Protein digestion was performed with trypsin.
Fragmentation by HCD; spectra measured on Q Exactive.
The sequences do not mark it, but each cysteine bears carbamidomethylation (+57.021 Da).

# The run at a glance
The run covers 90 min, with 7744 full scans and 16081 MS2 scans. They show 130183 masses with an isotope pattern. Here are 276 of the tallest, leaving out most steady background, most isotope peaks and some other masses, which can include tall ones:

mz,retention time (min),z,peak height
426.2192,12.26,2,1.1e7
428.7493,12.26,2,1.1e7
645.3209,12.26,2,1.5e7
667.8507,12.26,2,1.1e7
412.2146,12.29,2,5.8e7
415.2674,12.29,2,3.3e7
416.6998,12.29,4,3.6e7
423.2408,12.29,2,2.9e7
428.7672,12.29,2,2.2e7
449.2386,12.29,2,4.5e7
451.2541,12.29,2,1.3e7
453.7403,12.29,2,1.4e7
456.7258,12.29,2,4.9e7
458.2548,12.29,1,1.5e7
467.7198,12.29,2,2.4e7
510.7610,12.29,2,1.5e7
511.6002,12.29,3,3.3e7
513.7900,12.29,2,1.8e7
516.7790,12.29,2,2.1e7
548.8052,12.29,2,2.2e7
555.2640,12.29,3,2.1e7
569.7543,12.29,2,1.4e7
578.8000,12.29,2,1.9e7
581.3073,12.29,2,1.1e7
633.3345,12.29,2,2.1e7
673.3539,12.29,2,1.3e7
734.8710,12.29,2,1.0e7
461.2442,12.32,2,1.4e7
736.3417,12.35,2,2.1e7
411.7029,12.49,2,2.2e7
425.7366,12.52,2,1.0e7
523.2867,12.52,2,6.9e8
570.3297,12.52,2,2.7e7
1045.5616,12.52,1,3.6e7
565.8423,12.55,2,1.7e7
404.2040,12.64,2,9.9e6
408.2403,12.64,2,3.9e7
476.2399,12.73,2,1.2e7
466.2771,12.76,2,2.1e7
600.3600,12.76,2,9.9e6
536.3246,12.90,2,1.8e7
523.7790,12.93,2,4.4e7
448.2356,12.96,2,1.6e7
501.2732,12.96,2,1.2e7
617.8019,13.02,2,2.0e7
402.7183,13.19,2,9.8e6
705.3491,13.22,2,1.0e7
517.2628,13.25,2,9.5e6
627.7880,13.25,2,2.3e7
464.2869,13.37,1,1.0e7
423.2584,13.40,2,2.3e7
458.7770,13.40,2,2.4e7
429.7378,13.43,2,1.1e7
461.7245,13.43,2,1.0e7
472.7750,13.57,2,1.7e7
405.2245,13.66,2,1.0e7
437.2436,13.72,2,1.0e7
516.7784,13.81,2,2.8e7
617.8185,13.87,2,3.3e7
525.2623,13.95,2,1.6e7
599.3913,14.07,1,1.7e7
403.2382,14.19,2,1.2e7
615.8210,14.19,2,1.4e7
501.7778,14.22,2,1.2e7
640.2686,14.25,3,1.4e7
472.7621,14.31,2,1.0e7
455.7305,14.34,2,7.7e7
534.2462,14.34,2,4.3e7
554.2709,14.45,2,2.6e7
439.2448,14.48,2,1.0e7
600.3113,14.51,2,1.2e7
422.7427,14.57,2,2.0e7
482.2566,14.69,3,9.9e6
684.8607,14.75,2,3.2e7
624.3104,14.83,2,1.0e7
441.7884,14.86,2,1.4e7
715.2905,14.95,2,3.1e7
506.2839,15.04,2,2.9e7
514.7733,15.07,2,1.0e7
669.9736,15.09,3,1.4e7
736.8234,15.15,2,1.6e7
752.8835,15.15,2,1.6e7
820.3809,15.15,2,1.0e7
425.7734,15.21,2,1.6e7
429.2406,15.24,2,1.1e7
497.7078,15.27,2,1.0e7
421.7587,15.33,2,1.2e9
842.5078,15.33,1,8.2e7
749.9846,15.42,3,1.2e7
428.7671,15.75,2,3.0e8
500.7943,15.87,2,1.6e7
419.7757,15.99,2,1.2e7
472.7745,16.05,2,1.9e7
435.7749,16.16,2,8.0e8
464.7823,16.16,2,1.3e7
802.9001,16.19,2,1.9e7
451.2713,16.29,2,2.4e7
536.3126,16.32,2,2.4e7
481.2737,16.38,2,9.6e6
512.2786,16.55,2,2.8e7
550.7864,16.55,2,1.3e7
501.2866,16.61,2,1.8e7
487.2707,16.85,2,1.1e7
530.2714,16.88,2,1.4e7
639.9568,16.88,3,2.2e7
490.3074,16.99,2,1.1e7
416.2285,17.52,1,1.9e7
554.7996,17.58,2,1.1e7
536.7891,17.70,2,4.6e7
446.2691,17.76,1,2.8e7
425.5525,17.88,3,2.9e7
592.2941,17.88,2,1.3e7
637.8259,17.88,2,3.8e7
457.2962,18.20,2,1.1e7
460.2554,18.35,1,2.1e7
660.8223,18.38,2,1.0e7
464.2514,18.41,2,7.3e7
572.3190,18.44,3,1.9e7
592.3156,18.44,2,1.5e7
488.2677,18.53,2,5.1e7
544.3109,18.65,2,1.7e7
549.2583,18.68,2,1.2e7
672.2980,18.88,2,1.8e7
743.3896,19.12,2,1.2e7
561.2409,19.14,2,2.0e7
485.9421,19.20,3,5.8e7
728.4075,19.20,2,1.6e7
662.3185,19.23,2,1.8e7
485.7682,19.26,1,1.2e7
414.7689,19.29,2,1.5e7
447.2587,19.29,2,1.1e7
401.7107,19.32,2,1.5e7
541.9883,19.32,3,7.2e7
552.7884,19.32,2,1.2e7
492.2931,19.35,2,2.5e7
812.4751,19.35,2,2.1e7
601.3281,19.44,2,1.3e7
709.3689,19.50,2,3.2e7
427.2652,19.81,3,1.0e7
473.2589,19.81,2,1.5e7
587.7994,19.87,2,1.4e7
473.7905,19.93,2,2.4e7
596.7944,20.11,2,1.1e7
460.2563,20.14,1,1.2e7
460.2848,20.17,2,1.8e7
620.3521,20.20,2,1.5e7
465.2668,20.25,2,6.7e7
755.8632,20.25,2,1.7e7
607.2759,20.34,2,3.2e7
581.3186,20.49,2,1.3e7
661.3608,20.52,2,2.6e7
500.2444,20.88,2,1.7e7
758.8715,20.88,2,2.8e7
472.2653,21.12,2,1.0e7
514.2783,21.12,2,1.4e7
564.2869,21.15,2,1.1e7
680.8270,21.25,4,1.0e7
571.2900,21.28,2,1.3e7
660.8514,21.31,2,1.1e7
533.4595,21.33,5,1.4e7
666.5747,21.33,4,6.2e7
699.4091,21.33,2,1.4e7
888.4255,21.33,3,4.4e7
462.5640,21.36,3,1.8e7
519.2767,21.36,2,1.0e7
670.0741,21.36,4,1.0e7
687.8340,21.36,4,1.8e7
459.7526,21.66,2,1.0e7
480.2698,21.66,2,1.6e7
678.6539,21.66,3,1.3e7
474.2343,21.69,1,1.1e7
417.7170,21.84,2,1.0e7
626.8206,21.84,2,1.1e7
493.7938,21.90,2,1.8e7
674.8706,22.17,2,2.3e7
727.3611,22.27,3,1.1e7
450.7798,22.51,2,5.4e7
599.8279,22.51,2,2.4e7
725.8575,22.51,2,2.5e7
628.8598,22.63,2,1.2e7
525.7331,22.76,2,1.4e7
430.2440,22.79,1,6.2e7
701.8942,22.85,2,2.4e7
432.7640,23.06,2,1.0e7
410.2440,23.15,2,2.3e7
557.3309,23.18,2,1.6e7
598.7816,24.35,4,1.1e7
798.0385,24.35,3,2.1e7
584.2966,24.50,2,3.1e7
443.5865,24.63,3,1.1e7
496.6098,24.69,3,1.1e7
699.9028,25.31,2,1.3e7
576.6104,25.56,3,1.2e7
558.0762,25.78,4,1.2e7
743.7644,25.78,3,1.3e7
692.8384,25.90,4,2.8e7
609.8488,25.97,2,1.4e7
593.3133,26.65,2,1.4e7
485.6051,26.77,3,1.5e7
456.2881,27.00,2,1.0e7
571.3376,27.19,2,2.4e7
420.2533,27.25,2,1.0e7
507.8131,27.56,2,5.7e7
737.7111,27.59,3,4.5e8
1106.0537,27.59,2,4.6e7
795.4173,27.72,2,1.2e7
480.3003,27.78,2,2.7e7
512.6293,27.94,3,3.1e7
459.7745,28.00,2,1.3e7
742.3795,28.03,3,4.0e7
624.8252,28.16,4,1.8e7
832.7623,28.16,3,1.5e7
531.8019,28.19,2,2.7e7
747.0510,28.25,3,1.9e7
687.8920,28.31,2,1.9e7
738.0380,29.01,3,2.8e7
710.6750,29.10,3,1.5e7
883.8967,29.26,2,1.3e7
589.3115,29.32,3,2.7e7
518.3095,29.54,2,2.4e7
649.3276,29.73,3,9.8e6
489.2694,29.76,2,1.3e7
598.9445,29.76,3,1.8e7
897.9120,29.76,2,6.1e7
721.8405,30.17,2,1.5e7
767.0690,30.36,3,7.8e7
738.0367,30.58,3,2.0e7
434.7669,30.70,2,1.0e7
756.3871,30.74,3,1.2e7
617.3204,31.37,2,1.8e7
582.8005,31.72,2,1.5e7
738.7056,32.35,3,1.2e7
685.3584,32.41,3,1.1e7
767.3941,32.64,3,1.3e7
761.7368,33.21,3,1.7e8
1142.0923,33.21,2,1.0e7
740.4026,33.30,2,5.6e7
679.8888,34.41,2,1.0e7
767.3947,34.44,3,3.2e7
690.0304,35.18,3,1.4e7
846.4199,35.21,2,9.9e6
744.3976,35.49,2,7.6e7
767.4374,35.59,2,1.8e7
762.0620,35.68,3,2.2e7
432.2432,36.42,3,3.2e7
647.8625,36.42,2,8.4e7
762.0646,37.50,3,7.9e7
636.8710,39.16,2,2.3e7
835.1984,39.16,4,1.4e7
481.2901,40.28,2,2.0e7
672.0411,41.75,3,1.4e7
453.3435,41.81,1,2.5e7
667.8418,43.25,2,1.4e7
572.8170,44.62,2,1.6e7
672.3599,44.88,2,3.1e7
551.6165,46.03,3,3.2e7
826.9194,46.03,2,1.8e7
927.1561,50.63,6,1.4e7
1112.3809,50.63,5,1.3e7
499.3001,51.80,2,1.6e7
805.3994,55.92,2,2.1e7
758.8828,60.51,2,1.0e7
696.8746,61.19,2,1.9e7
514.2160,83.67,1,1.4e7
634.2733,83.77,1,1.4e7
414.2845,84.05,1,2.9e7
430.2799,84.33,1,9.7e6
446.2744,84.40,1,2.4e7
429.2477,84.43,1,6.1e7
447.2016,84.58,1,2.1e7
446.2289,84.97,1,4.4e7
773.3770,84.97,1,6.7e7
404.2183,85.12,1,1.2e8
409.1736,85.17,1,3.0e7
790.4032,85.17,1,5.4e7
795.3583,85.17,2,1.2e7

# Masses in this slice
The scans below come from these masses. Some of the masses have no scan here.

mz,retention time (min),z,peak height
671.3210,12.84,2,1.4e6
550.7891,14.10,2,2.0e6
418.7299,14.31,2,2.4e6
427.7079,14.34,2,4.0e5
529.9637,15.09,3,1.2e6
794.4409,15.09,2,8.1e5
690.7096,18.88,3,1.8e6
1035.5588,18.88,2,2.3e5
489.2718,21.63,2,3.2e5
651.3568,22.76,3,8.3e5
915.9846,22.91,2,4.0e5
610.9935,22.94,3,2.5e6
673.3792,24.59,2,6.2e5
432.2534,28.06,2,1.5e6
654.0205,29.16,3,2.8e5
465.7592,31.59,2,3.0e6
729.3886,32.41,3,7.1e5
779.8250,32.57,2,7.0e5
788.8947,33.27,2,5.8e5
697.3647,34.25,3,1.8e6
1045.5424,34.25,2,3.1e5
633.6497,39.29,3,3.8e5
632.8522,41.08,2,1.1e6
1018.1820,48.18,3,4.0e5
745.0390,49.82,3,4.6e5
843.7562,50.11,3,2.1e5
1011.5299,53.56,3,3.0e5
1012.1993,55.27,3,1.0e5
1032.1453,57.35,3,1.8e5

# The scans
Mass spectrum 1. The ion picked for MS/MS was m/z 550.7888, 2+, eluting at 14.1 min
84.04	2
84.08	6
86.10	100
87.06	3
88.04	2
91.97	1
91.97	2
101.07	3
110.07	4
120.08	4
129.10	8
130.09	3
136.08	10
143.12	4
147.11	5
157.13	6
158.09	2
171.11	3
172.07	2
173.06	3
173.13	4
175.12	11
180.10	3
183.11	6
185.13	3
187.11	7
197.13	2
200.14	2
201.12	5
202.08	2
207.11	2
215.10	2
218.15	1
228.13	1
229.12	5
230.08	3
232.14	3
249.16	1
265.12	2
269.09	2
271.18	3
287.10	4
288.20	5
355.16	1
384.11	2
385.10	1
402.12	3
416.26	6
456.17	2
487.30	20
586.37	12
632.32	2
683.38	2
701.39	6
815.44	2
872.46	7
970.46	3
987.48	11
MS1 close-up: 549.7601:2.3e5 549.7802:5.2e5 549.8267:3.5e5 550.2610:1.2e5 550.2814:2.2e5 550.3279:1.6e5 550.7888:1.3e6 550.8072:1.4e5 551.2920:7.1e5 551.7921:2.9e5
Peak annotations:
y1 +R: 175.12
y2 +I: 288.20
y3 +Q: 416.26
y4 +A: 487.30
y5 +V: 586.37
y6 +D: 701.39
y7 +N: 815.44
y8 +G: 872.46
y9 +N[+0.9840]: 987.48
b2 +IN[+0.9840]: 229.12
y1-NH3: 158.09
y2-NH3: 271.18
y6-H2O: 683.38
y9-NH3: 970.46
a2: 201.12
internal VA-CO: 143.12
internal VA: 171.11
internal GN: 172.07
internal N[+0.9840]G: 173.06
internal DV-CO: 187.11
internal ND-CO: 202.08
internal DV: 215.10
internal ND: 230.08
internal N[+0.9840]GN: 287.10
internal N[+0.9840]GND: 402.12
immonium Q-NH3: 84.04
immonium L/I: 86.10
immonium N: 87.06
immonium D: 88.04
immonium Q: 101.07
Possible sequences: {"IN[+0.9840]GNDVAQIR": "confident, 99%"}

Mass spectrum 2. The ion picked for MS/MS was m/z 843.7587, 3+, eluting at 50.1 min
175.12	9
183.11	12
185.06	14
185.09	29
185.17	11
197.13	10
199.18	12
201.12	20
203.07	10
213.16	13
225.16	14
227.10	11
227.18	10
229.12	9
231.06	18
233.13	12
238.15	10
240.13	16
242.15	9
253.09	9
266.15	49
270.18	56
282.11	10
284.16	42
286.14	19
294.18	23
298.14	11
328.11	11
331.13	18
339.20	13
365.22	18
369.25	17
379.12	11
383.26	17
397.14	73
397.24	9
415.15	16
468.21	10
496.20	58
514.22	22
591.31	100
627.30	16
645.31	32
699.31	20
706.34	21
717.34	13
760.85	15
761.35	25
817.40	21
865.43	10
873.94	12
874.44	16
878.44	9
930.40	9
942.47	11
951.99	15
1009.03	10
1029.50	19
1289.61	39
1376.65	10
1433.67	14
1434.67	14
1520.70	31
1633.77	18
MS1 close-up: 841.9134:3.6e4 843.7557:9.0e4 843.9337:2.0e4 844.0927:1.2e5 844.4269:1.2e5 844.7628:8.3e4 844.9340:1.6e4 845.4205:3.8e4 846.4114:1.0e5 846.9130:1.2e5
Peak annotations:
y2 +FK: 294.18
y3 +A: 365.22
y3++: 183.11
y5 +PE: 591.31
y6 +D: 706.34
y8 +VH: 942.47
y9 +S: 1029.50
y11 +PY: 1289.61
y11++: 645.31
y12 +S: 1376.65
y13 +G: 1433.67
y13++: 717.34
y14 +S: 1520.70
y14++: 760.85
y15 +L: 1633.77
y15++: 817.40
y16++ +I: 873.94
y18++ +GV: 951.99
b2 +DD: 231.06
b3 +P: 328.11
b4 +S: 415.15
b5 +V: 514.22
b6 +I: 627.30
y16-NH3++: 865.43
b4-H2O: 397.14
b5-H2O: 496.20
a2: 203.07
internal PS: 185.09
internal VI-CO: 185.17
internal IL-CO: 199.18
internal LS: 201.12
internal VI: 213.16
internal PE: 227.10
internal IL: 227.18
internal HD: 253.09
internal PSV-H2O: 266.15
internal VIG: 270.18
internal PSV: 284.16
internal PEA: 298.14
internal VIGV: 369.25
internal IGVI: 383.26
internal PSVI: 397.24
internal PYSVHD: 699.31
y14++ isotope: 761.35
y16++ isotope: 874.44
y13 isotope: 1434.67
Possible sequences: {"DDPSVIGVILSGSPYSVHDPEAFK": "confident, 99%"}

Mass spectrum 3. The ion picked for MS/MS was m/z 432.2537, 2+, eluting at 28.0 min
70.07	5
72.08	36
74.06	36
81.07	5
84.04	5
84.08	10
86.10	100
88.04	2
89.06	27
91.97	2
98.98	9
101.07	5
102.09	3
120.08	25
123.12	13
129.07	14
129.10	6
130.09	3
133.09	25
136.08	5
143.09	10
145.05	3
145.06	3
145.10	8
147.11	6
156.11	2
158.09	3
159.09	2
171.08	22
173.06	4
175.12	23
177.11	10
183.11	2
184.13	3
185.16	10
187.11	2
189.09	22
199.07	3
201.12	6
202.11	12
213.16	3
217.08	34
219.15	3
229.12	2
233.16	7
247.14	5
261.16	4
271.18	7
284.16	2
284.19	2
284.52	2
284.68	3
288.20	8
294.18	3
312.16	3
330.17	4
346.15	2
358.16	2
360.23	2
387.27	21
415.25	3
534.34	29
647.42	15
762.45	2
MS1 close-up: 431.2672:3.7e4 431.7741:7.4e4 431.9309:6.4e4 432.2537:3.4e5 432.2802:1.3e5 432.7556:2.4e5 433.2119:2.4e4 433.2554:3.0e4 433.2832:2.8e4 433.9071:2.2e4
Peak annotations:
y1 +R: 175.12
y2 +L: 288.20
y3 +V: 387.27
y4 +F: 534.34
y5 +L: 647.42
y6 +D: 762.45
b2 +TD: 217.08
b3 +L: 330.17
y1-NH3: 158.09
y2-NH3: 271.18
b2-H2O: 199.07
b3-H2O: 312.16
a1: 74.06
a2: 189.09
internal VL-CO: 185.16
internal DL-CO: 201.12
internal VL: 213.16
internal FV-CO: 219.15
internal DL: 229.12
internal LF-CO: 233.16
internal FV: 247.14
internal LF: 261.16
internal LFV: 360.23
immonium V: 72.08
immonium L/I: 86.10
immonium D: 88.04
immonium F: 120.08
Possible sequences: {"TDLFVLR": "confident, 99%"}

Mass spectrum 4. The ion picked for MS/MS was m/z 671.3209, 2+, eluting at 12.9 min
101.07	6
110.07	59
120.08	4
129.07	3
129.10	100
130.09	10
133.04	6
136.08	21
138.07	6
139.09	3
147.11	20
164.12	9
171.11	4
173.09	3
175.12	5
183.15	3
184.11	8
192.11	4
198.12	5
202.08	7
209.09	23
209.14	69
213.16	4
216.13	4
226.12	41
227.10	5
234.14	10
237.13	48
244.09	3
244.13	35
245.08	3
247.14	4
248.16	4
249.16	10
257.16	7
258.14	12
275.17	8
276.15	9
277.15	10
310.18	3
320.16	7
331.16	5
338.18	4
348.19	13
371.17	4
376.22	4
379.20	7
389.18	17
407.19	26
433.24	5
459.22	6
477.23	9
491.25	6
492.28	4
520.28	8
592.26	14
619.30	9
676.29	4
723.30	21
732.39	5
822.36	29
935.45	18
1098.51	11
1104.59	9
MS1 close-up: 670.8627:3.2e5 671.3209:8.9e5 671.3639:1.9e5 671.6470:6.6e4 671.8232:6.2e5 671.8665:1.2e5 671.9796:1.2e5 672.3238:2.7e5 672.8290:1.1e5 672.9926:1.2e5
Peak annotations:
y1 +K: 147.11
y2 +S: 234.14
y3 +N: 348.19
y4 +E: 477.23
y5 +D: 592.26
y6 +M: 723.30
y7 +V: 822.36
y8 +I: 935.45
y9 +Y: 1098.51
b2 +DK: 244.13
b3 +Y: 407.19
b4 +I: 520.28
b5++ +V: 310.18
y1-H2O: 129.10
y1-NH3: 130.09
y3-NH3: 331.16
y4-H2O: 459.22
b2-H2O: 226.12
b2-NH3: 227.10
b3-H2O: 389.18
a2: 216.13
a3: 379.20
a4: 492.28
internal YIV: 376.22
immonium Y: 136.08
Possible sequences: {"DKYIVMDENSK": "confident, 99%"}

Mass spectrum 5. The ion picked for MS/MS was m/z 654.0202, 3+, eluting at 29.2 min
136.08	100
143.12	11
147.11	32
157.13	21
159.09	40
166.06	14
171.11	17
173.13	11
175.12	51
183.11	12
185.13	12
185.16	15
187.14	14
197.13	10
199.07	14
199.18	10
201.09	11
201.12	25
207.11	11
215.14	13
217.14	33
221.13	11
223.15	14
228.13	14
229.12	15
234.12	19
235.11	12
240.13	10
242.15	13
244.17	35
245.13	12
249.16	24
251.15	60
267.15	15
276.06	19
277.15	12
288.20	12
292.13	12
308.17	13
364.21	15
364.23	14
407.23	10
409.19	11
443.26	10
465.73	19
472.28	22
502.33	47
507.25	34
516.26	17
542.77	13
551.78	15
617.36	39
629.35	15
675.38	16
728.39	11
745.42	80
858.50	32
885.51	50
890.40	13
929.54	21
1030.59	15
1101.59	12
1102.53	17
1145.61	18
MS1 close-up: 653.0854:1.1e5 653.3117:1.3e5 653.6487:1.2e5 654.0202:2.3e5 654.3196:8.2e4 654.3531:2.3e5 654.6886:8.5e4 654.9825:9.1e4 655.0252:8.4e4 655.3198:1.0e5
Peak annotations:
y1 +R: 175.12
y2 +I: 288.20
y4 +TL: 502.33
y5 +D: 617.36
y6 +Q: 745.42
y7 +I: 858.50
y8 +A: 929.54
y9 +T: 1030.59
y10 +D: 1145.61
b2 +LH: 251.15
b3 +L: 364.23
b6 +GHA: 629.35
b8++ +WD: 465.73
b9++ +T: 516.26
b10 +A: 1102.53
b10++: 551.78
y6-NH3: 728.39
y6-H2O++: 364.21
b9-H2O++: 507.25
b10-H2O++: 542.77
a2: 223.15
internal LG-CO: 143.12
internal AI-CO: 157.13
internal LG: 171.11
internal AI: 185.13
internal TL-CO: 187.14
internal TL-H2O: 197.13
internal TL: 215.14
internal IQ: 242.15
internal HLG: 308.17
immonium W: 159.09
Possible sequences: {"LHLGHAWDTAIQDTLIR": "confident, 99%"}

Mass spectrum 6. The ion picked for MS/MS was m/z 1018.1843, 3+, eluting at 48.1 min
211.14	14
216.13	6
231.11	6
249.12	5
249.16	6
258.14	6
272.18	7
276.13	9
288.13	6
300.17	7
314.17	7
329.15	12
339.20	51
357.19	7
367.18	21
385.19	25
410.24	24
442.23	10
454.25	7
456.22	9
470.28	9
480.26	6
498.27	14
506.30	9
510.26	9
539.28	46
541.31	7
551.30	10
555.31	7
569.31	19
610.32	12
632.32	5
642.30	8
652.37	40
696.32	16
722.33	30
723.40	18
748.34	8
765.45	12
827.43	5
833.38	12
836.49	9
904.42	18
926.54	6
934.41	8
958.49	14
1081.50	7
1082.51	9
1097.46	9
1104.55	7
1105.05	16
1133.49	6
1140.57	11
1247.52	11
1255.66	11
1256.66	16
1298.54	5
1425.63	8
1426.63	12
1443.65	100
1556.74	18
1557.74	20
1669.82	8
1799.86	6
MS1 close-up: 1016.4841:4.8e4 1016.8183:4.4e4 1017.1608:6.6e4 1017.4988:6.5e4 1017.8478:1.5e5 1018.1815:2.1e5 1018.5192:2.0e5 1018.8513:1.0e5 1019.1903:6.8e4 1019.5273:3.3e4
Peak annotations:
y4: 510.26
y6 +GE: 696.32
y7 +H: 833.38
y8 +A: 904.42
y20++: 1104.55
b3 +GAF: 276.13
y2-H2O: 258.14
b5-H2O: 456.22
b6-H2O: 642.30
y20++ isotope: 1105.05
Possible sequences: {"GAFPTWLAPVQAEIIPVNNEAHGEYAEK with an M+1 precursor": "tentative, 45%", "GAFPTWLAPVQAEIIPVN[+0.9840]NEAHGEYAEK": "doubtful, 5%", "GAFPTWLAPVQAEIIPVNN[+0.9840]EAHGEYAEK": "doubtful, 5%", "something unlisted": "tentative, 45%"}
Deamidation and a 13C precursor both add about 1 Da.

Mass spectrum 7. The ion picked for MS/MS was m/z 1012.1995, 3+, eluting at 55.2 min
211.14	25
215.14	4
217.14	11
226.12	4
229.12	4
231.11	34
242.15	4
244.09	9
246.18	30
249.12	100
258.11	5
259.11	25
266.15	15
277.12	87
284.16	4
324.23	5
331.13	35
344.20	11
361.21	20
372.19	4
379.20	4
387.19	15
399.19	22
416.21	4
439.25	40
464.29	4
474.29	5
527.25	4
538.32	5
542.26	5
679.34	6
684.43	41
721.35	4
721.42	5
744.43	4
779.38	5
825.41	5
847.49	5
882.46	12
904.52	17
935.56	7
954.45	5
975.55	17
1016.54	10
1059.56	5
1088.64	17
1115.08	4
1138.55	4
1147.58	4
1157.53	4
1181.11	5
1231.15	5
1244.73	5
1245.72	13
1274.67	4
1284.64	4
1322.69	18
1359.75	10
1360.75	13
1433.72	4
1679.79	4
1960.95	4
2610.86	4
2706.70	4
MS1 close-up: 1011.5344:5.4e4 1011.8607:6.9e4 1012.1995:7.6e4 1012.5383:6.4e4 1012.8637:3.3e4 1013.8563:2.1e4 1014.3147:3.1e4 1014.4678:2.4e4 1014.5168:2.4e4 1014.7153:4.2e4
Peak annotations:
y2 +VK: 246.18
y3 +D: 361.21
y4 +I: 474.29
y6 +PL: 684.43
y7 +Y: 847.49
y8 +G: 904.52
y9 +A: 975.55
y10 +L: 1088.64
y12 +GV: 1244.73
y13 +N[+0.9840]: 1359.75
y14++ +K: 744.43
b2 +EF: 277.12
b2-H2O: 259.11
b3-H2O: 372.19
a2: 249.12
internal IP: 211.14
internal ID: 229.12
internal LQ: 242.15
internal DQ: 244.09
internal QE: 258.11
internal PSV-H2O: 266.15
internal PSV: 284.16
internal PLI: 324.23
internal PSVD: 399.19
internal PLID: 439.25
internal PSVDQ: 527.25
internal PLIDV: 538.32
y12 isotope: 1245.72
y13 isotope: 1360.75
Possible sequences: {"EFIPSVDQGLQEAMKN[+0.9840]GVLAGYPLIDVK with an M+2 precursor": "fairly confident, 90%"}

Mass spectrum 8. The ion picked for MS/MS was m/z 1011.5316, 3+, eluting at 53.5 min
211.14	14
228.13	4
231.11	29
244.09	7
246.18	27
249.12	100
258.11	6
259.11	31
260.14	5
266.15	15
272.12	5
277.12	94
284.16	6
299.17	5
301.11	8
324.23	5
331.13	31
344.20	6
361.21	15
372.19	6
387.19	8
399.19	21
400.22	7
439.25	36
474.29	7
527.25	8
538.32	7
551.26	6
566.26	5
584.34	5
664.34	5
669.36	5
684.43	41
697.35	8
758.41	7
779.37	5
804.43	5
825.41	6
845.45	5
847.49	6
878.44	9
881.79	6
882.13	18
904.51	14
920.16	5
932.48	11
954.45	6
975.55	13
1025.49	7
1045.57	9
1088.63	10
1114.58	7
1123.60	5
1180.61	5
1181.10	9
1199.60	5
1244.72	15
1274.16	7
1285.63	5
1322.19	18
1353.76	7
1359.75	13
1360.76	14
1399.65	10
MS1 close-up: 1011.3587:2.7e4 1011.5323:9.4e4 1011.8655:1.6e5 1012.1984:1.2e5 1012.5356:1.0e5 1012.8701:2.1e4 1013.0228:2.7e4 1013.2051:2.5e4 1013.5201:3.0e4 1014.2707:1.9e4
Peak annotations:
y2 +VK: 246.18
y3 +D: 361.21
y4 +I: 474.29
y6 +PL: 684.43
y7 +Y: 847.49
y8 +G: 904.51
y9 +A: 975.55
y10 +L: 1088.63
y12 +GV: 1244.72
y13 +N[+0.9840]: 1359.75
y22++: 1180.61
y25++ +PSV: 1322.19
y25+++: 881.79
b2 +EF: 277.12
y21-NH3++: 1114.58
b2-H2O: 259.11
b3-H2O: 372.19
a2: 249.12
internal IP: 211.14
internal DQ: 244.09
internal QE: 258.11
internal MK: 260.14
internal PSV-H2O: 266.15
internal N[+0.9840]GV: 272.12
internal PSV: 284.16
internal QGL: 299.17
internal DQG: 301.11
internal PLI: 324.23
internal PSVD: 399.19
internal KN[+0.9840]GV: 400.22
internal PLID: 439.25
internal PSVDQ: 527.25
internal PLIDV: 538.32
y25+++ isotope: 882.13
y22++ isotope: 1181.10
y13 isotope: 1360.76
Possible sequences: {"EFIPSVDQGLQEAMKN[+0.9840]GVLAGYPLIDVK": "confident, 98%"}

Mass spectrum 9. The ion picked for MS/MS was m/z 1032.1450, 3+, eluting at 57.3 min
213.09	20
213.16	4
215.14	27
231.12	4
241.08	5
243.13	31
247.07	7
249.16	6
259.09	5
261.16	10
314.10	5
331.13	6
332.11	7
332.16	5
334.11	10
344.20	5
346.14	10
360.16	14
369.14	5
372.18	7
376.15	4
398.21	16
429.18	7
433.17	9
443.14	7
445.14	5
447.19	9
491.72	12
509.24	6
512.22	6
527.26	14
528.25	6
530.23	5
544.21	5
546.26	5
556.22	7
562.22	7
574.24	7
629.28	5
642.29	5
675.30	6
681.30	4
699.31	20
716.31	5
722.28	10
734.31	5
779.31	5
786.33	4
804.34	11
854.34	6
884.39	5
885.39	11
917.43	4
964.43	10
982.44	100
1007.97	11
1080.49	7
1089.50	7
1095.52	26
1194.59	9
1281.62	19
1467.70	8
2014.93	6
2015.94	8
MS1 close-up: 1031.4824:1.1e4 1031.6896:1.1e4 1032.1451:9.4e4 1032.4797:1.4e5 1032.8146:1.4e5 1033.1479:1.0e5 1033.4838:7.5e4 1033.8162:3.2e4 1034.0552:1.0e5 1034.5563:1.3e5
Peak annotations:
y3 +GGK: 261.16
y4 +H: 398.21
y5 +E: 527.26
y6 +D: 642.29
y7 +G: 699.31
y8 +W: 885.39
y9 +P: 982.44
y9++: 491.72
y10 +L: 1095.52
y11 +V: 1194.59
y12 +S: 1281.62
y13 +W: 1467.70
y18: 2014.93
y18++: 1007.97
y19++ +Y: 1089.50
b2 +LE: 243.13
b3 +E: 372.18
b5 +SD: 574.24
b7 +MV: 804.34
b8 +L: 917.43
b9 +Y: 1080.49
y5-H2O: 509.24
y7-H2O: 681.30
y9-H2O: 964.43
b5-H2O: 556.22
b7-H2O: 786.33
a2: 215.14
internal PD: 213.09
internal VL: 213.16
internal MV: 231.12
internal EE-H2O: 241.08
internal DM: 247.07
internal EE: 259.09
internal ESD-H2O: 314.10
internal ESD: 332.11
internal SDM: 334.11
internal MVL: 344.20
internal DMV: 346.14
internal PDF: 360.16
internal YPD: 376.15
internal SDMV: 433.17
internal PDFS: 447.19
internal PWGDEH: 722.28
internal PDFSTW: 734.31
y18 isotope: 2015.94
Possible sequences: {"LEESDMVLYPDFSTWSVLPWGDEHGGK": "confident, 99%"}

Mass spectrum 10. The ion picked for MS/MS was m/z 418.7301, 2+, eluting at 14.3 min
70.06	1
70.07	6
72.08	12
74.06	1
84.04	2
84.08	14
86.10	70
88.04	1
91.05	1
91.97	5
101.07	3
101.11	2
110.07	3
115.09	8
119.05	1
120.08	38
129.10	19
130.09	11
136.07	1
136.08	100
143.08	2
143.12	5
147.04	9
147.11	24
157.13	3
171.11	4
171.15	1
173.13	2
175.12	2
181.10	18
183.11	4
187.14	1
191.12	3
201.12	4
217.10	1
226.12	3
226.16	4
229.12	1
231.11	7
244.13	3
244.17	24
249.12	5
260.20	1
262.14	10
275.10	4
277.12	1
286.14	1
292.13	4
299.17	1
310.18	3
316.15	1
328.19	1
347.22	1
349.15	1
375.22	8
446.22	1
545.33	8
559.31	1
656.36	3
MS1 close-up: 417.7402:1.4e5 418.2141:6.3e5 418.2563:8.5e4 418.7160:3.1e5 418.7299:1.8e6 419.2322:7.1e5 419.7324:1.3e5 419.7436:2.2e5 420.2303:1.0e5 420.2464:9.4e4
Peak annotations: nothing assigned
Possible sequences: unassigned

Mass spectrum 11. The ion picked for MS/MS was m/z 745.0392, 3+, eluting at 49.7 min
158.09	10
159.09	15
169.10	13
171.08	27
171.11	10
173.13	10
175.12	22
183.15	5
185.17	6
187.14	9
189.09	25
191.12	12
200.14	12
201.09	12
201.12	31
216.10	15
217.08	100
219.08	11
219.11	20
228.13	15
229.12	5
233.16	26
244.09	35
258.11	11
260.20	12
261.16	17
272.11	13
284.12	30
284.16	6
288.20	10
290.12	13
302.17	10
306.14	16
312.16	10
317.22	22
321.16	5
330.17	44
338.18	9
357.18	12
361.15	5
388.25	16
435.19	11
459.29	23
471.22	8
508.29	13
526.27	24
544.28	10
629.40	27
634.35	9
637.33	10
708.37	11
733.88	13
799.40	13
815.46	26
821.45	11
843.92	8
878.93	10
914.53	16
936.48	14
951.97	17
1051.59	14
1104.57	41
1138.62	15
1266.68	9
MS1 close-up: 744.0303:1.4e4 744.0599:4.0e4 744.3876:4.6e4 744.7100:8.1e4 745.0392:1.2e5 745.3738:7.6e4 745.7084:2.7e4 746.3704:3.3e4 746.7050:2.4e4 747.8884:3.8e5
Peak annotations:
y2 +IK: 260.20
y3 +G: 317.22
y4 +A: 388.25
y5 +A: 459.29
y7 +GI: 629.40
y9 +AD: 815.46
y10 +V: 914.53
y11 +H: 1051.59
y12 +S: 1138.62
y14 +GA: 1266.68
y16++ +AE: 733.88
y17++ +M: 799.40
y20++ +FAS: 951.97
b2 +TD: 217.08
b3 +I: 330.17
b3-H2O: 312.16
a2: 189.09
a3: 302.17
internal GAS: 216.10
internal ADG: 244.09
internal AEG: 258.11
internal ASM-H2O: 272.11
internal ASM: 290.12
internal FAS: 306.14
internal ADGI: 357.18
internal ASMA: 361.15
Possible sequences: {"TDIFASMAEGASHVADGIAAGIK with an M+1 precursor": "confident, 99%"}

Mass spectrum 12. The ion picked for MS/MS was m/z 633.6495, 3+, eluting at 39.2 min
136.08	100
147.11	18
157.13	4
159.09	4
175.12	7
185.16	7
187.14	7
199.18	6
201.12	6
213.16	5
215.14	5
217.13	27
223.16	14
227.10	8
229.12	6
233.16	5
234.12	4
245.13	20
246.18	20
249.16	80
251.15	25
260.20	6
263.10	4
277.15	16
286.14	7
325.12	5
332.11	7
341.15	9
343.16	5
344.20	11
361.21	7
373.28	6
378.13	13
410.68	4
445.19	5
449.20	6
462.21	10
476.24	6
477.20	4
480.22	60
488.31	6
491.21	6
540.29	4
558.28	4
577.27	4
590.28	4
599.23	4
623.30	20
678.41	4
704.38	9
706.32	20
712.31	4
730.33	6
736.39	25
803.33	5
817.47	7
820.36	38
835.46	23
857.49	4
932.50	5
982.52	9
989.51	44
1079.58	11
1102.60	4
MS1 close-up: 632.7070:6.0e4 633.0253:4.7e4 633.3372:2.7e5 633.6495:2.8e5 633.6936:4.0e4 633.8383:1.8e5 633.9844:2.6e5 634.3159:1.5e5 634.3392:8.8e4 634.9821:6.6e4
Peak annotations:
y1 +K: 147.11
y2 +V: 246.18
y3 +D: 361.21
y4 +D: 476.24
y5 +F: 623.30
y6 +I: 736.39
y7 +V: 835.46
y8 +F: 982.52
y9 +P: 1079.58
y9++: 540.29
b2 +HL: 251.15
b5 +GGD: 480.22
b6 +P: 577.27
b7 +E: 706.32
b8 +N: 820.36
b8++: 410.68
b5-H2O: 462.21
b8-NH3: 803.33
a2: 223.16
internal PEN: 341.15
internal LGGD: 343.16
internal PFV: 344.20
internal FDD: 378.13
internal FDDV: 477.20
internal IFDD: 491.21
Possible sequences: {"HLGGDPENPFVIFDDVK": "confident, 99%"}

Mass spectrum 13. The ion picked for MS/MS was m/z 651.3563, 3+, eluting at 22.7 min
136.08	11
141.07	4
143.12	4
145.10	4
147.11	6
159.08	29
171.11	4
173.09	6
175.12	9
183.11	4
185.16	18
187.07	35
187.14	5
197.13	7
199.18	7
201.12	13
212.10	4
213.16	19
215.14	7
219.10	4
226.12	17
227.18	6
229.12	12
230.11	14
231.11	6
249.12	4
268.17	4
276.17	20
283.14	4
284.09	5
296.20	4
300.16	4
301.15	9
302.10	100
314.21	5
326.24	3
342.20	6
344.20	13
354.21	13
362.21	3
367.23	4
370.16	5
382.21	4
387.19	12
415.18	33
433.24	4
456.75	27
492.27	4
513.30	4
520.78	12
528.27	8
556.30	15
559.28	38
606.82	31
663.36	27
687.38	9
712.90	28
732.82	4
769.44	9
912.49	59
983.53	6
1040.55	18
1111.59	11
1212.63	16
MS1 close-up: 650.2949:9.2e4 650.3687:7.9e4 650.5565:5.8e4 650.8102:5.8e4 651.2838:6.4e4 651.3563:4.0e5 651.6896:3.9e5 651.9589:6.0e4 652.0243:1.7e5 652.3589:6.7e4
Peak annotations: nothing assigned
Possible sequences: no confident match

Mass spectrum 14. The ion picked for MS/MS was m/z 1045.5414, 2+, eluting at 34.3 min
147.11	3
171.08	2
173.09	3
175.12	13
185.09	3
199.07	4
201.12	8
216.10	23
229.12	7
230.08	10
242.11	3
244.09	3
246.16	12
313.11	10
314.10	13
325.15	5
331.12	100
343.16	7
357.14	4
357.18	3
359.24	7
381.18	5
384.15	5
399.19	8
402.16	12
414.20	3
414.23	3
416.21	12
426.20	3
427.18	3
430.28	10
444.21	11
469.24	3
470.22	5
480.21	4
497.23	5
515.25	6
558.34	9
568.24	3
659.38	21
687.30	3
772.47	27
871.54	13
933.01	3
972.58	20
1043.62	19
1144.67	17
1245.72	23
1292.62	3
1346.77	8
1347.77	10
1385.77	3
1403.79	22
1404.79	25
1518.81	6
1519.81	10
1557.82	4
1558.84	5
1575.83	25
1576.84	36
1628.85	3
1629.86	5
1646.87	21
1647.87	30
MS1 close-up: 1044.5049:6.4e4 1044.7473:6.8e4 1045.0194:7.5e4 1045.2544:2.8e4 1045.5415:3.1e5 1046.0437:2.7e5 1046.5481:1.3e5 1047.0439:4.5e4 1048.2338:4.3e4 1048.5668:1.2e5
Peak annotations:
y1 +R: 175.12
y2 +A: 246.16
y3 +I: 359.24
y4 +A: 430.28
y5 +Q: 558.34
y6 +T: 659.38
y7 +L: 772.47
y8 +V: 871.54
y9 +T: 972.58
y10 +A: 1043.62
y11 +T: 1144.67
y12 +T: 1245.72
y13 +T: 1346.77
y14 +G: 1403.79
y15 +D: 1518.81
y16 +G: 1575.83
y17 +A: 1646.87
b2 +TN: 216.10
b3 +D: 331.12
b4 +I: 444.21
b5 +A: 515.25
b7 +GD: 687.30
y14-H2O: 1385.77
y16-H2O: 1557.82
y17-H2O: 1628.85
b2-NH3: 199.07
b3-H2O: 313.11
b3-NH3: 314.10
b4-H2O: 426.20
b4-NH3: 427.18
b5-H2O: 497.23
a4: 416.21
internal TA: 173.09
internal TV: 201.12
internal DI: 229.12
internal ND: 230.08
internal AGD: 244.09
internal NDI: 343.16
internal DIAG: 357.18
internal NDIA: 414.20
internal LTQA: 414.23
y13 isotope: 1347.77
y14 isotope: 1404.79
y15 isotope: 1519.81
y16-H2O isotope: 1558.84
y16 isotope: 1576.84
y17 isotope: 1647.87
Possible sequences: {"TNDIAGDGTTTATVLTQAIAR": "confident, 99%"}

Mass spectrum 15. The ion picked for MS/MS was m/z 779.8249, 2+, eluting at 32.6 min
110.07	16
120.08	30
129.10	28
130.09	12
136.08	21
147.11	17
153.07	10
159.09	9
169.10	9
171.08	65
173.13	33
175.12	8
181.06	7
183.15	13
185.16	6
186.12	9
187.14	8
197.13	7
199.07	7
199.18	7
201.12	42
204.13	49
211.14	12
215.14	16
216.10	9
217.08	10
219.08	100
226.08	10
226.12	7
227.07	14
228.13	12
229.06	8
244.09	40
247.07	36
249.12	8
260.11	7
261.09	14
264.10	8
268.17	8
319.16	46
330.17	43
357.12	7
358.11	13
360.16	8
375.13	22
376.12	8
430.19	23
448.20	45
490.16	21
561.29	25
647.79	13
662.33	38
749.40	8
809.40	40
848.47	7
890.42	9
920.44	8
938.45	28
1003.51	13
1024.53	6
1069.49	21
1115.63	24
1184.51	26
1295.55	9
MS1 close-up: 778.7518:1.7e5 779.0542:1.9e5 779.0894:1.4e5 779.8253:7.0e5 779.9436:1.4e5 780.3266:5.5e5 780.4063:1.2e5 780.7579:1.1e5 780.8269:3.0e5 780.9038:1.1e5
Peak annotations:
y1 +K: 147.11
y2 +G: 204.13
y3 +D: 319.16
y4 +E: 448.20
y5 +I: 561.29
y6 +T: 662.33
y7 +F: 809.40
y8 +E: 938.45
y9 +M: 1069.49
y10 +D: 1184.51
b2 +DM: 247.07
b3 +Q: 375.13
b4 +D: 490.16
y1-H2O: 129.10
y1-NH3: 130.09
y2-H2O: 186.12
y4-H2O: 430.19
y8-H2O: 920.44
y11-NH3: 1295.55
y11-H2O++: 647.79
b2-H2O: 229.06
b3-H2O: 357.12
b3-NH3: 358.11
a2: 219.08
internal TI-CO: 187.14
internal TI-H2O: 197.13
internal TI: 215.14
internal QD-CO: 216.10
internal QD: 244.09
internal FT: 249.12
internal MQ: 260.11
internal ME: 261.09
internal DME: 376.12
immonium F: 120.08
Possible sequences: {"DMQDMEFTIEDGK": "confident, 99%"}

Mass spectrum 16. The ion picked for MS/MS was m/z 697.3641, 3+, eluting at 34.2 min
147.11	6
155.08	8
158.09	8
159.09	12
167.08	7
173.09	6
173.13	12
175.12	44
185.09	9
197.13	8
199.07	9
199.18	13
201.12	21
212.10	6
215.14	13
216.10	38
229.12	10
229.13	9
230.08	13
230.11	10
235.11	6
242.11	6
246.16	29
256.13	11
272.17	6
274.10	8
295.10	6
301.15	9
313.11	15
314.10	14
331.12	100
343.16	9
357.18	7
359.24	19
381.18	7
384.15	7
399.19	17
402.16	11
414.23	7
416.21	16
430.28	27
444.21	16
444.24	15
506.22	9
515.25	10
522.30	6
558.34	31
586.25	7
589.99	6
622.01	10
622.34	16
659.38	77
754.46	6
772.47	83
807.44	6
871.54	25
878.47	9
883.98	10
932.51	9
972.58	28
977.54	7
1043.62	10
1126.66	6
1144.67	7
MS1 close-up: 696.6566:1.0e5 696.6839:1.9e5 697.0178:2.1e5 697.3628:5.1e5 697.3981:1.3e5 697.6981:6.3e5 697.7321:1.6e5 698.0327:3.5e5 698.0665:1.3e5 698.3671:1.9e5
Same neutral mass as scan 14, in a different charge state and at about the same time. The peaks in common include that scan's y4, y5, y6, y7, y8, y9, y10 and y11.
Peak annotations:
y1 +R: 175.12
y2 +A: 246.16
y3 +I: 359.24
y4 +A: 430.28
y5 +Q: 558.34
y6 +T: 659.38
y7 +L: 772.47
y8 +V: 871.54
y9 +T: 972.58
y10 +A: 1043.62
y11 +T: 1144.67
b2 +TN: 216.10
b3 +D: 331.12
b4 +I: 444.21
b5 +A: 515.25
y1-NH3: 158.09
y2-NH3: 229.13
y7-H2O: 754.46
y11-H2O: 1126.66
b2-NH3: 199.07
b3-H2O: 313.11
b3-NH3: 314.10
a4: 416.21
internal TA-H2O: 155.08
internal TA: 173.09
internal TV-CO: 173.13
internal LT-H2O: 197.13
internal TV: 201.12
internal TQ-H2O: 212.10
internal LT: 215.14
internal DI: 229.12
internal ND: 230.08
internal TQ: 230.11
internal DGT: 274.10
internal TQA: 301.15
internal NDI: 343.16
internal DIAG: 357.18
internal LTQA: 414.23
Possible sequences: {"TNDIAGDGTTTATVLTQAIAR": "confident, 99%"}

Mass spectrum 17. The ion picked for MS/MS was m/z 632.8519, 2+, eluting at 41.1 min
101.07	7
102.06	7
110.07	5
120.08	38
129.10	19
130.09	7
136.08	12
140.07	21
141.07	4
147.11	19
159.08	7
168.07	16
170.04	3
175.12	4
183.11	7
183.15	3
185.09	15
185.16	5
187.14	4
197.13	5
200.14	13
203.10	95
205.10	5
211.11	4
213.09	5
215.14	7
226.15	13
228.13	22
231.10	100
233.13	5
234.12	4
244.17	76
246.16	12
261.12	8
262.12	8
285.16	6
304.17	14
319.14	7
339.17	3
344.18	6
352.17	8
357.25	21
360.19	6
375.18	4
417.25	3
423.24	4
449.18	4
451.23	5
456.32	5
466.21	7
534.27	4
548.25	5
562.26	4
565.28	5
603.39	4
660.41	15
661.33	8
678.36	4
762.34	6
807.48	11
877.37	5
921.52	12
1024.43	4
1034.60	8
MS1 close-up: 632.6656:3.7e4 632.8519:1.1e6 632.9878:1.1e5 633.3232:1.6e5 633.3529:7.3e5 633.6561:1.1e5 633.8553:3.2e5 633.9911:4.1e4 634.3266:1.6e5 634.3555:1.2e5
Peak annotations:
y1 +K: 147.11
y2 +P: 244.17
y3 +L: 357.25
y4 +V: 456.32
y5 +F: 603.39
y6 +G: 660.41
y7 +F: 807.48
y8 +N: 921.52
y9 +L: 1034.60
b2 +TE: 231.10
b3 +L: 344.18
y1-H2O: 129.10
y1-NH3: 130.09
y2-H2O: 226.15
b2-H2O: 213.09
a2: 203.10
internal LN-CO: 200.14
internal FG: 205.10
internal LN: 228.13
internal NF-CO: 234.12
internal NF: 262.12
internal GFV: 304.17
internal NFG: 319.14
internal FGF: 352.17
internal GFVL: 417.25
internal FGFV: 451.23
internal NFGF: 466.21
immonium E: 102.06
immonium F: 120.08
Possible sequences: {"TELNFGFVLPK": "confident, 99%"}

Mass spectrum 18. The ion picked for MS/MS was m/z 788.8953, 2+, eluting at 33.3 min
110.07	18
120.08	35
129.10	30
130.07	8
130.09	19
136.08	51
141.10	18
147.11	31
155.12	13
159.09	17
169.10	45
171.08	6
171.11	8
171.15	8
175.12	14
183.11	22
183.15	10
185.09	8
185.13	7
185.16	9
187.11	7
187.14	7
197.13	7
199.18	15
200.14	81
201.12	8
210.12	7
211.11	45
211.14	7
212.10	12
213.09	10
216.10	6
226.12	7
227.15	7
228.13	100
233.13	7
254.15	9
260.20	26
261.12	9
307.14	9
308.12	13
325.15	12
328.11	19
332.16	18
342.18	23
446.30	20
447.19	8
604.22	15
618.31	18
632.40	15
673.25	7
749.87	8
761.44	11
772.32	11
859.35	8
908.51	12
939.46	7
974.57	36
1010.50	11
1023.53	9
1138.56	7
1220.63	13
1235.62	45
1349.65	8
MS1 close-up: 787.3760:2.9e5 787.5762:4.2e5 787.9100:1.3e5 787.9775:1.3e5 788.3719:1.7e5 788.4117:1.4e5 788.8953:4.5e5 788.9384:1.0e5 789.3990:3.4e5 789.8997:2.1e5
Peak annotations:
y1 +K: 147.11
y2 +L: 260.20
y4 +SV: 446.30
y6 +SV: 632.40
y7 +E: 761.44
y8 +F: 908.51
y9 +D: 1023.53
y10 +D: 1138.56
y11 +P: 1235.62
y11++: 618.31
y12 +N: 1349.65
b2 +NL: 228.13
b3 +N: 342.18
y1-H2O: 129.10
y1-NH3: 130.09
b2-H2O: 210.12
b2-NH3: 211.11
b3-NH3: 325.15
a2: 200.14
internal SV-H2O: 169.10
internal PD-CO: 185.09
internal SV: 187.11
internal NP: 212.10
internal PD: 213.09
internal PDD: 328.11
internal PDDFE: 604.22
immonium F: 120.08
Possible sequences: {"NLNPDDFESVSVLK": "confident, 99%"}

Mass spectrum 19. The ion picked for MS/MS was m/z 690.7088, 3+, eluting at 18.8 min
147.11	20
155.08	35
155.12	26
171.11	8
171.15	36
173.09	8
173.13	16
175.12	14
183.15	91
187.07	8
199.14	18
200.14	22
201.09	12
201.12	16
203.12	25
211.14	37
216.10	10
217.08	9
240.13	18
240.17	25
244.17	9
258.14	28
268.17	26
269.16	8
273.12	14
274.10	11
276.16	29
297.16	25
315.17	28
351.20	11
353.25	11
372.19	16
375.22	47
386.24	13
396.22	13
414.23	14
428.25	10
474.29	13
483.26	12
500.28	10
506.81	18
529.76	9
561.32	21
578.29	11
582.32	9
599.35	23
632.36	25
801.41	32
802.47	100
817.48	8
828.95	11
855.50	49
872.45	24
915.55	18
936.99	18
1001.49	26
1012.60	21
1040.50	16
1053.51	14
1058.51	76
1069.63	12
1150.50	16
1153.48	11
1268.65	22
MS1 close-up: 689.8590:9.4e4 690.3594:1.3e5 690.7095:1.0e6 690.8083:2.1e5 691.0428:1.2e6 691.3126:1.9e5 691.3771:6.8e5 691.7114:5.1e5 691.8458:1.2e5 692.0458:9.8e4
Peak annotations:
y1 +K: 147.11
y2 +E: 276.16
y3 +V: 375.22
y4 +V: 474.29
y5 +S: 561.32
y6 +A: 632.36
y8 +IG: 802.47
y9 +I: 915.55
y10 +P: 1012.60
y10++: 506.81
y11 +G: 1069.63
b4: 386.24
b5 +N: 500.28
b6 +V: 599.35
b8 +SD: 801.41
b9 +A: 872.45
b10 +E: 1001.49
b11 +G: 1058.51
b11++: 529.76
b12++ +P: 578.29
b13 +I: 1268.65
y2-H2O: 258.14
b2-NH3: 211.14
b5-NH3: 483.26
b6-NH3: 582.32
b11-H2O: 1040.50
internal GP: 155.08
internal IG: 171.11
internal VV-CO: 171.15
internal AE-CO: 173.09
internal VT-CO: 173.13
internal DA: 187.07
internal VV: 199.14
internal AE: 201.09
internal VT: 201.12
internal GAS: 216.10
internal GPI: 268.17
internal TGN: 273.12
internal SDA: 274.10
internal GASV: 315.17
internal VTGN: 372.19
Possible sequences: {"KVTGNVSDAEGPIIGASVVEK": "confident, 99%"}

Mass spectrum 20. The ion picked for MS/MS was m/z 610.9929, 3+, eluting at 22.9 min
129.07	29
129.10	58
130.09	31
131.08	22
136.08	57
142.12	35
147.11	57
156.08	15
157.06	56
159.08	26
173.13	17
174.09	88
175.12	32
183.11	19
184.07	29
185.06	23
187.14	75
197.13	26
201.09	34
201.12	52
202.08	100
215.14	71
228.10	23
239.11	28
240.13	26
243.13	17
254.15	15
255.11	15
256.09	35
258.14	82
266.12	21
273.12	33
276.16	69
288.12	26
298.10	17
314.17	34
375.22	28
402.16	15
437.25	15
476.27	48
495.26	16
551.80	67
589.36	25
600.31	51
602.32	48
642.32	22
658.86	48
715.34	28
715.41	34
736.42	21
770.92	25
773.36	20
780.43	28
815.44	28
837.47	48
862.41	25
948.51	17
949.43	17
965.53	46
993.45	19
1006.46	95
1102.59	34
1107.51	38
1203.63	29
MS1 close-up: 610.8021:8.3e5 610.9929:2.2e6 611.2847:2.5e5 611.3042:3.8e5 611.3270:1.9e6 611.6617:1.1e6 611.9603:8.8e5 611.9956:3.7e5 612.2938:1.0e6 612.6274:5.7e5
Peak annotations:
y1 +K: 147.11
y2 +E: 276.16
y3 +V: 375.22
y4 +T: 476.27
y5 +L: 589.36
y6 +F: 736.42
y7 +T: 837.47
y8 +Q: 965.53
y9 +H: 1102.59
y9++: 551.80
y10 +T: 1203.63
y10++: 602.32
y11++ +L: 658.86
y12++ +I: 715.41
y14++ +AE: 815.44
b2 +NS: 202.08
b3 +A: 273.12
b4 +E: 402.16
y1-H2O: 129.10
y1-NH3: 130.09
y2-H2O: 258.14
y8-NH3: 948.51
y13-H2O++: 770.92
b2-H2O: 184.07
b2-NH3: 185.06
b3-H2O: 255.11
b3-NH3: 256.09
a2: 174.09
internal SA-CO: 131.08
internal SA: 159.08
internal TV-CO: 173.13
internal TV-H2O: 183.11
internal LT-CO: 187.14
internal LT-H2O: 197.13
internal AE: 201.09
internal TV: 201.12
internal LT: 215.14
internal TH: 239.11
internal EI: 243.13
internal HQ: 266.12
internal SAE: 288.12
internal AEI: 314.17
Possible sequences: {"NSAEILTHQTFLTVEK": "confident, 99%"}

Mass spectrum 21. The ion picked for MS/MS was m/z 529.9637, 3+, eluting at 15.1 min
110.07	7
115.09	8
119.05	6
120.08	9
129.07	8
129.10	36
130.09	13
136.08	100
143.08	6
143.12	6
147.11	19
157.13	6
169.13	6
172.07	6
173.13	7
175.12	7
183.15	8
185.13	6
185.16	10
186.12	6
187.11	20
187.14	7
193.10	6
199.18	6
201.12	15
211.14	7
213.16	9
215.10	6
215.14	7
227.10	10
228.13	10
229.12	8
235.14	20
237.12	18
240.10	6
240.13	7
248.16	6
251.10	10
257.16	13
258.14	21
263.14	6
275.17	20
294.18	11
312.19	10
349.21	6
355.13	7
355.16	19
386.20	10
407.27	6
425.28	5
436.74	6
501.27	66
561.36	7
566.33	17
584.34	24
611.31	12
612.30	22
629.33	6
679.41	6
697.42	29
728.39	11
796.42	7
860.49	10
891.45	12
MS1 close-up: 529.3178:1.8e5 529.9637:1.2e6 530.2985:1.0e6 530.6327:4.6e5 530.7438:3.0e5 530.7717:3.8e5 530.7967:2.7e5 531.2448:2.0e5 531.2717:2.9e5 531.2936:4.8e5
Peak annotations:
y1 +K: 147.11
y2 +Q: 275.17
y4 +PE: 501.27
y5 +Q: 629.33
y6 +V: 728.39
y7 +Y: 891.45
b6: 584.34
b7 +I: 697.42
b8 +Y: 860.49
y1-H2O: 129.10
y1-NH3: 130.09
y2-H2O: 257.16
y2-NH3: 258.14
y3-H2O: 386.20
y5-H2O: 611.31
y5-NH3: 612.30
b6-H2O: 566.33
b7-H2O: 679.41
internal PL-CO: 183.15
internal GK: 186.12
internal LT-CO: 187.14
internal PL: 211.14
internal LT: 215.14
internal PE: 227.10
internal VQ: 228.13
internal YV-CO: 235.14
internal YV: 263.14
internal PLT-H2O: 294.18
internal PLT: 312.19
internal QPE: 355.16
internal PLTI: 425.28
immonium Y: 136.08
Possible sequences: {"SGKPLTIYVQPEQK": "confident, 99%"}

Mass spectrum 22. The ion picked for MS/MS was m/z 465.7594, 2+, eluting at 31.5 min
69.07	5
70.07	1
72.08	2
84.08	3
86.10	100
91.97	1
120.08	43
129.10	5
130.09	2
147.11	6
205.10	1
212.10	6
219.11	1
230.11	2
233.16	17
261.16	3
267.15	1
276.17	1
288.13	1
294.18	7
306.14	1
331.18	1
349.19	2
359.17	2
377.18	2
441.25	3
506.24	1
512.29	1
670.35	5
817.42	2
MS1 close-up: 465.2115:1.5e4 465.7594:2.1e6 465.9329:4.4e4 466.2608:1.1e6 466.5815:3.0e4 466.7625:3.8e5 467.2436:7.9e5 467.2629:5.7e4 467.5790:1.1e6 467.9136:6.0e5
Peak annotations:
y1 +K: 147.11
y2 +F: 294.18
y3 +F: 441.25
y4 +A: 512.29
y6 +GT: 670.35
y7 +F: 817.42
b2 +IF: 261.16
y1-H2O: 129.10
y1-NH3: 130.09
y2-H2O: 276.17
a2: 233.16
internal FG: 205.10
internal GTA-H2O: 212.10
internal AF: 219.11
internal GTA: 230.11
internal FGT-H2O: 288.13
internal FGT: 306.14
internal FGTA: 377.18
immonium K-NH3: 84.08
immonium L/I: 86.10
immonium F: 120.08
Possible sequences: {"IFGTAFFK": "confident, 99%"}

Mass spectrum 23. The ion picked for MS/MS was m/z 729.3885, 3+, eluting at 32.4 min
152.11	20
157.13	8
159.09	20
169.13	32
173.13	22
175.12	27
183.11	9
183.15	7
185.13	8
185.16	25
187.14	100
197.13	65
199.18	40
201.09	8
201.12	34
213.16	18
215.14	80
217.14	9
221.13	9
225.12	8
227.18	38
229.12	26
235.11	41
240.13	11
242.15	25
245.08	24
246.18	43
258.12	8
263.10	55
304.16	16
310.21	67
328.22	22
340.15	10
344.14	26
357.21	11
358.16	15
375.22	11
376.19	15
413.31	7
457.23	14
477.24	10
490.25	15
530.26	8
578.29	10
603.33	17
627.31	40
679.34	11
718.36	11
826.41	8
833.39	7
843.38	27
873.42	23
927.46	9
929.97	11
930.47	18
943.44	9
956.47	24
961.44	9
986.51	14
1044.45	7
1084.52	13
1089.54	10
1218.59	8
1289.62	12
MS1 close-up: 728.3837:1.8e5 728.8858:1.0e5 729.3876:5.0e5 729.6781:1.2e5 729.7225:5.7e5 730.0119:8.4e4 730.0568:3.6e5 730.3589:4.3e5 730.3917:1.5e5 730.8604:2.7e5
Peak annotations:
y2 +VK: 246.18
y3 +E: 375.22
y4 +D: 490.25
y5 +I: 603.33
y6 +D: 718.36
y7 +D: 833.39
y8 +Q: 961.44
y9 +K: 1089.54
y10 +E: 1218.59
y11 +A: 1289.62
y15++: 873.42
y16++ +L: 929.97
y17++ +I: 986.51
b2 +LT: 215.14
b3 +I: 328.22
y3-H2O: 357.21
y8-H2O: 943.44
b2-H2O: 197.13
b3-H2O: 310.21
a2: 187.14
internal EDL-H2O: 340.15
internal VED: 344.14
internal EDL: 358.16
internal LVED: 457.23
y16++ isotope: 930.47
Possible sequences: {"LTILVEDLAEKQDDIDEVK": "confident, 99%"}

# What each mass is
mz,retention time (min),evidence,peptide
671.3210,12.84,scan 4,DKYIVMDENSK
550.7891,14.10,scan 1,IN[+0.9840]GNDVAQIR
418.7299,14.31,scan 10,unknown
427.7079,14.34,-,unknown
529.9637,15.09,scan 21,SGKPLTIYVQPEQK
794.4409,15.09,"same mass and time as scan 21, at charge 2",SGKPLTIYVQPEQK
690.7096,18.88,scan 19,KVTGNVSDAEGPIIGASVVEK
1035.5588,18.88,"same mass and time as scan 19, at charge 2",KVTGNVSDAEGPIIGASVVEK
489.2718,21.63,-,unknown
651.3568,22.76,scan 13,unknown
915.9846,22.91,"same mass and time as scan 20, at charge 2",NSAEILTHQTFLTVEK
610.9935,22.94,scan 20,NSAEILTHQTFLTVEK
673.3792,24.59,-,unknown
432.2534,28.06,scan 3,TDLFVLR
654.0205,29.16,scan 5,LHLGHAWDTAIQDTLIR
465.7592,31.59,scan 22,IFGTAFFK
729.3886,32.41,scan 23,LTILVEDLAEKQDDIDEVK
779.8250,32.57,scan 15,DMQDMEFTIEDGK
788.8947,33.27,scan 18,NLNPDDFESVSVLK
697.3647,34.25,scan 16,TNDIAGDGTTTATVLTQAIAR
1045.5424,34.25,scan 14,TNDIAGDGTTTATVLTQAIAR
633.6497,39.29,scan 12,HLGGDPENPFVIFDDVK
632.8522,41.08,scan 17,TELNFGFVLPK
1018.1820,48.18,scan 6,GAFPTWLAPVQAEIIPVNNEAHGEYAEK with an M+1 precursor (only a guess)
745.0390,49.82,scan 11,TDIFASMAEGASHVADGIAAGIK with an M+1 precursor
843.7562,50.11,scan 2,DDPSVIGVILSGSPYSVHDPEAFK
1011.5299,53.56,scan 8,EFIPSVDQGLQEAMKN[+0.9840]GVLAGYPLIDVK
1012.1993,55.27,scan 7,EFIPSVDQGLQEAMKN[+0.9840]GVLAGYPLIDVK with an M+2 precursor
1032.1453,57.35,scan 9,LEESDMVLYPDFSTWSVLPWGDEHGGK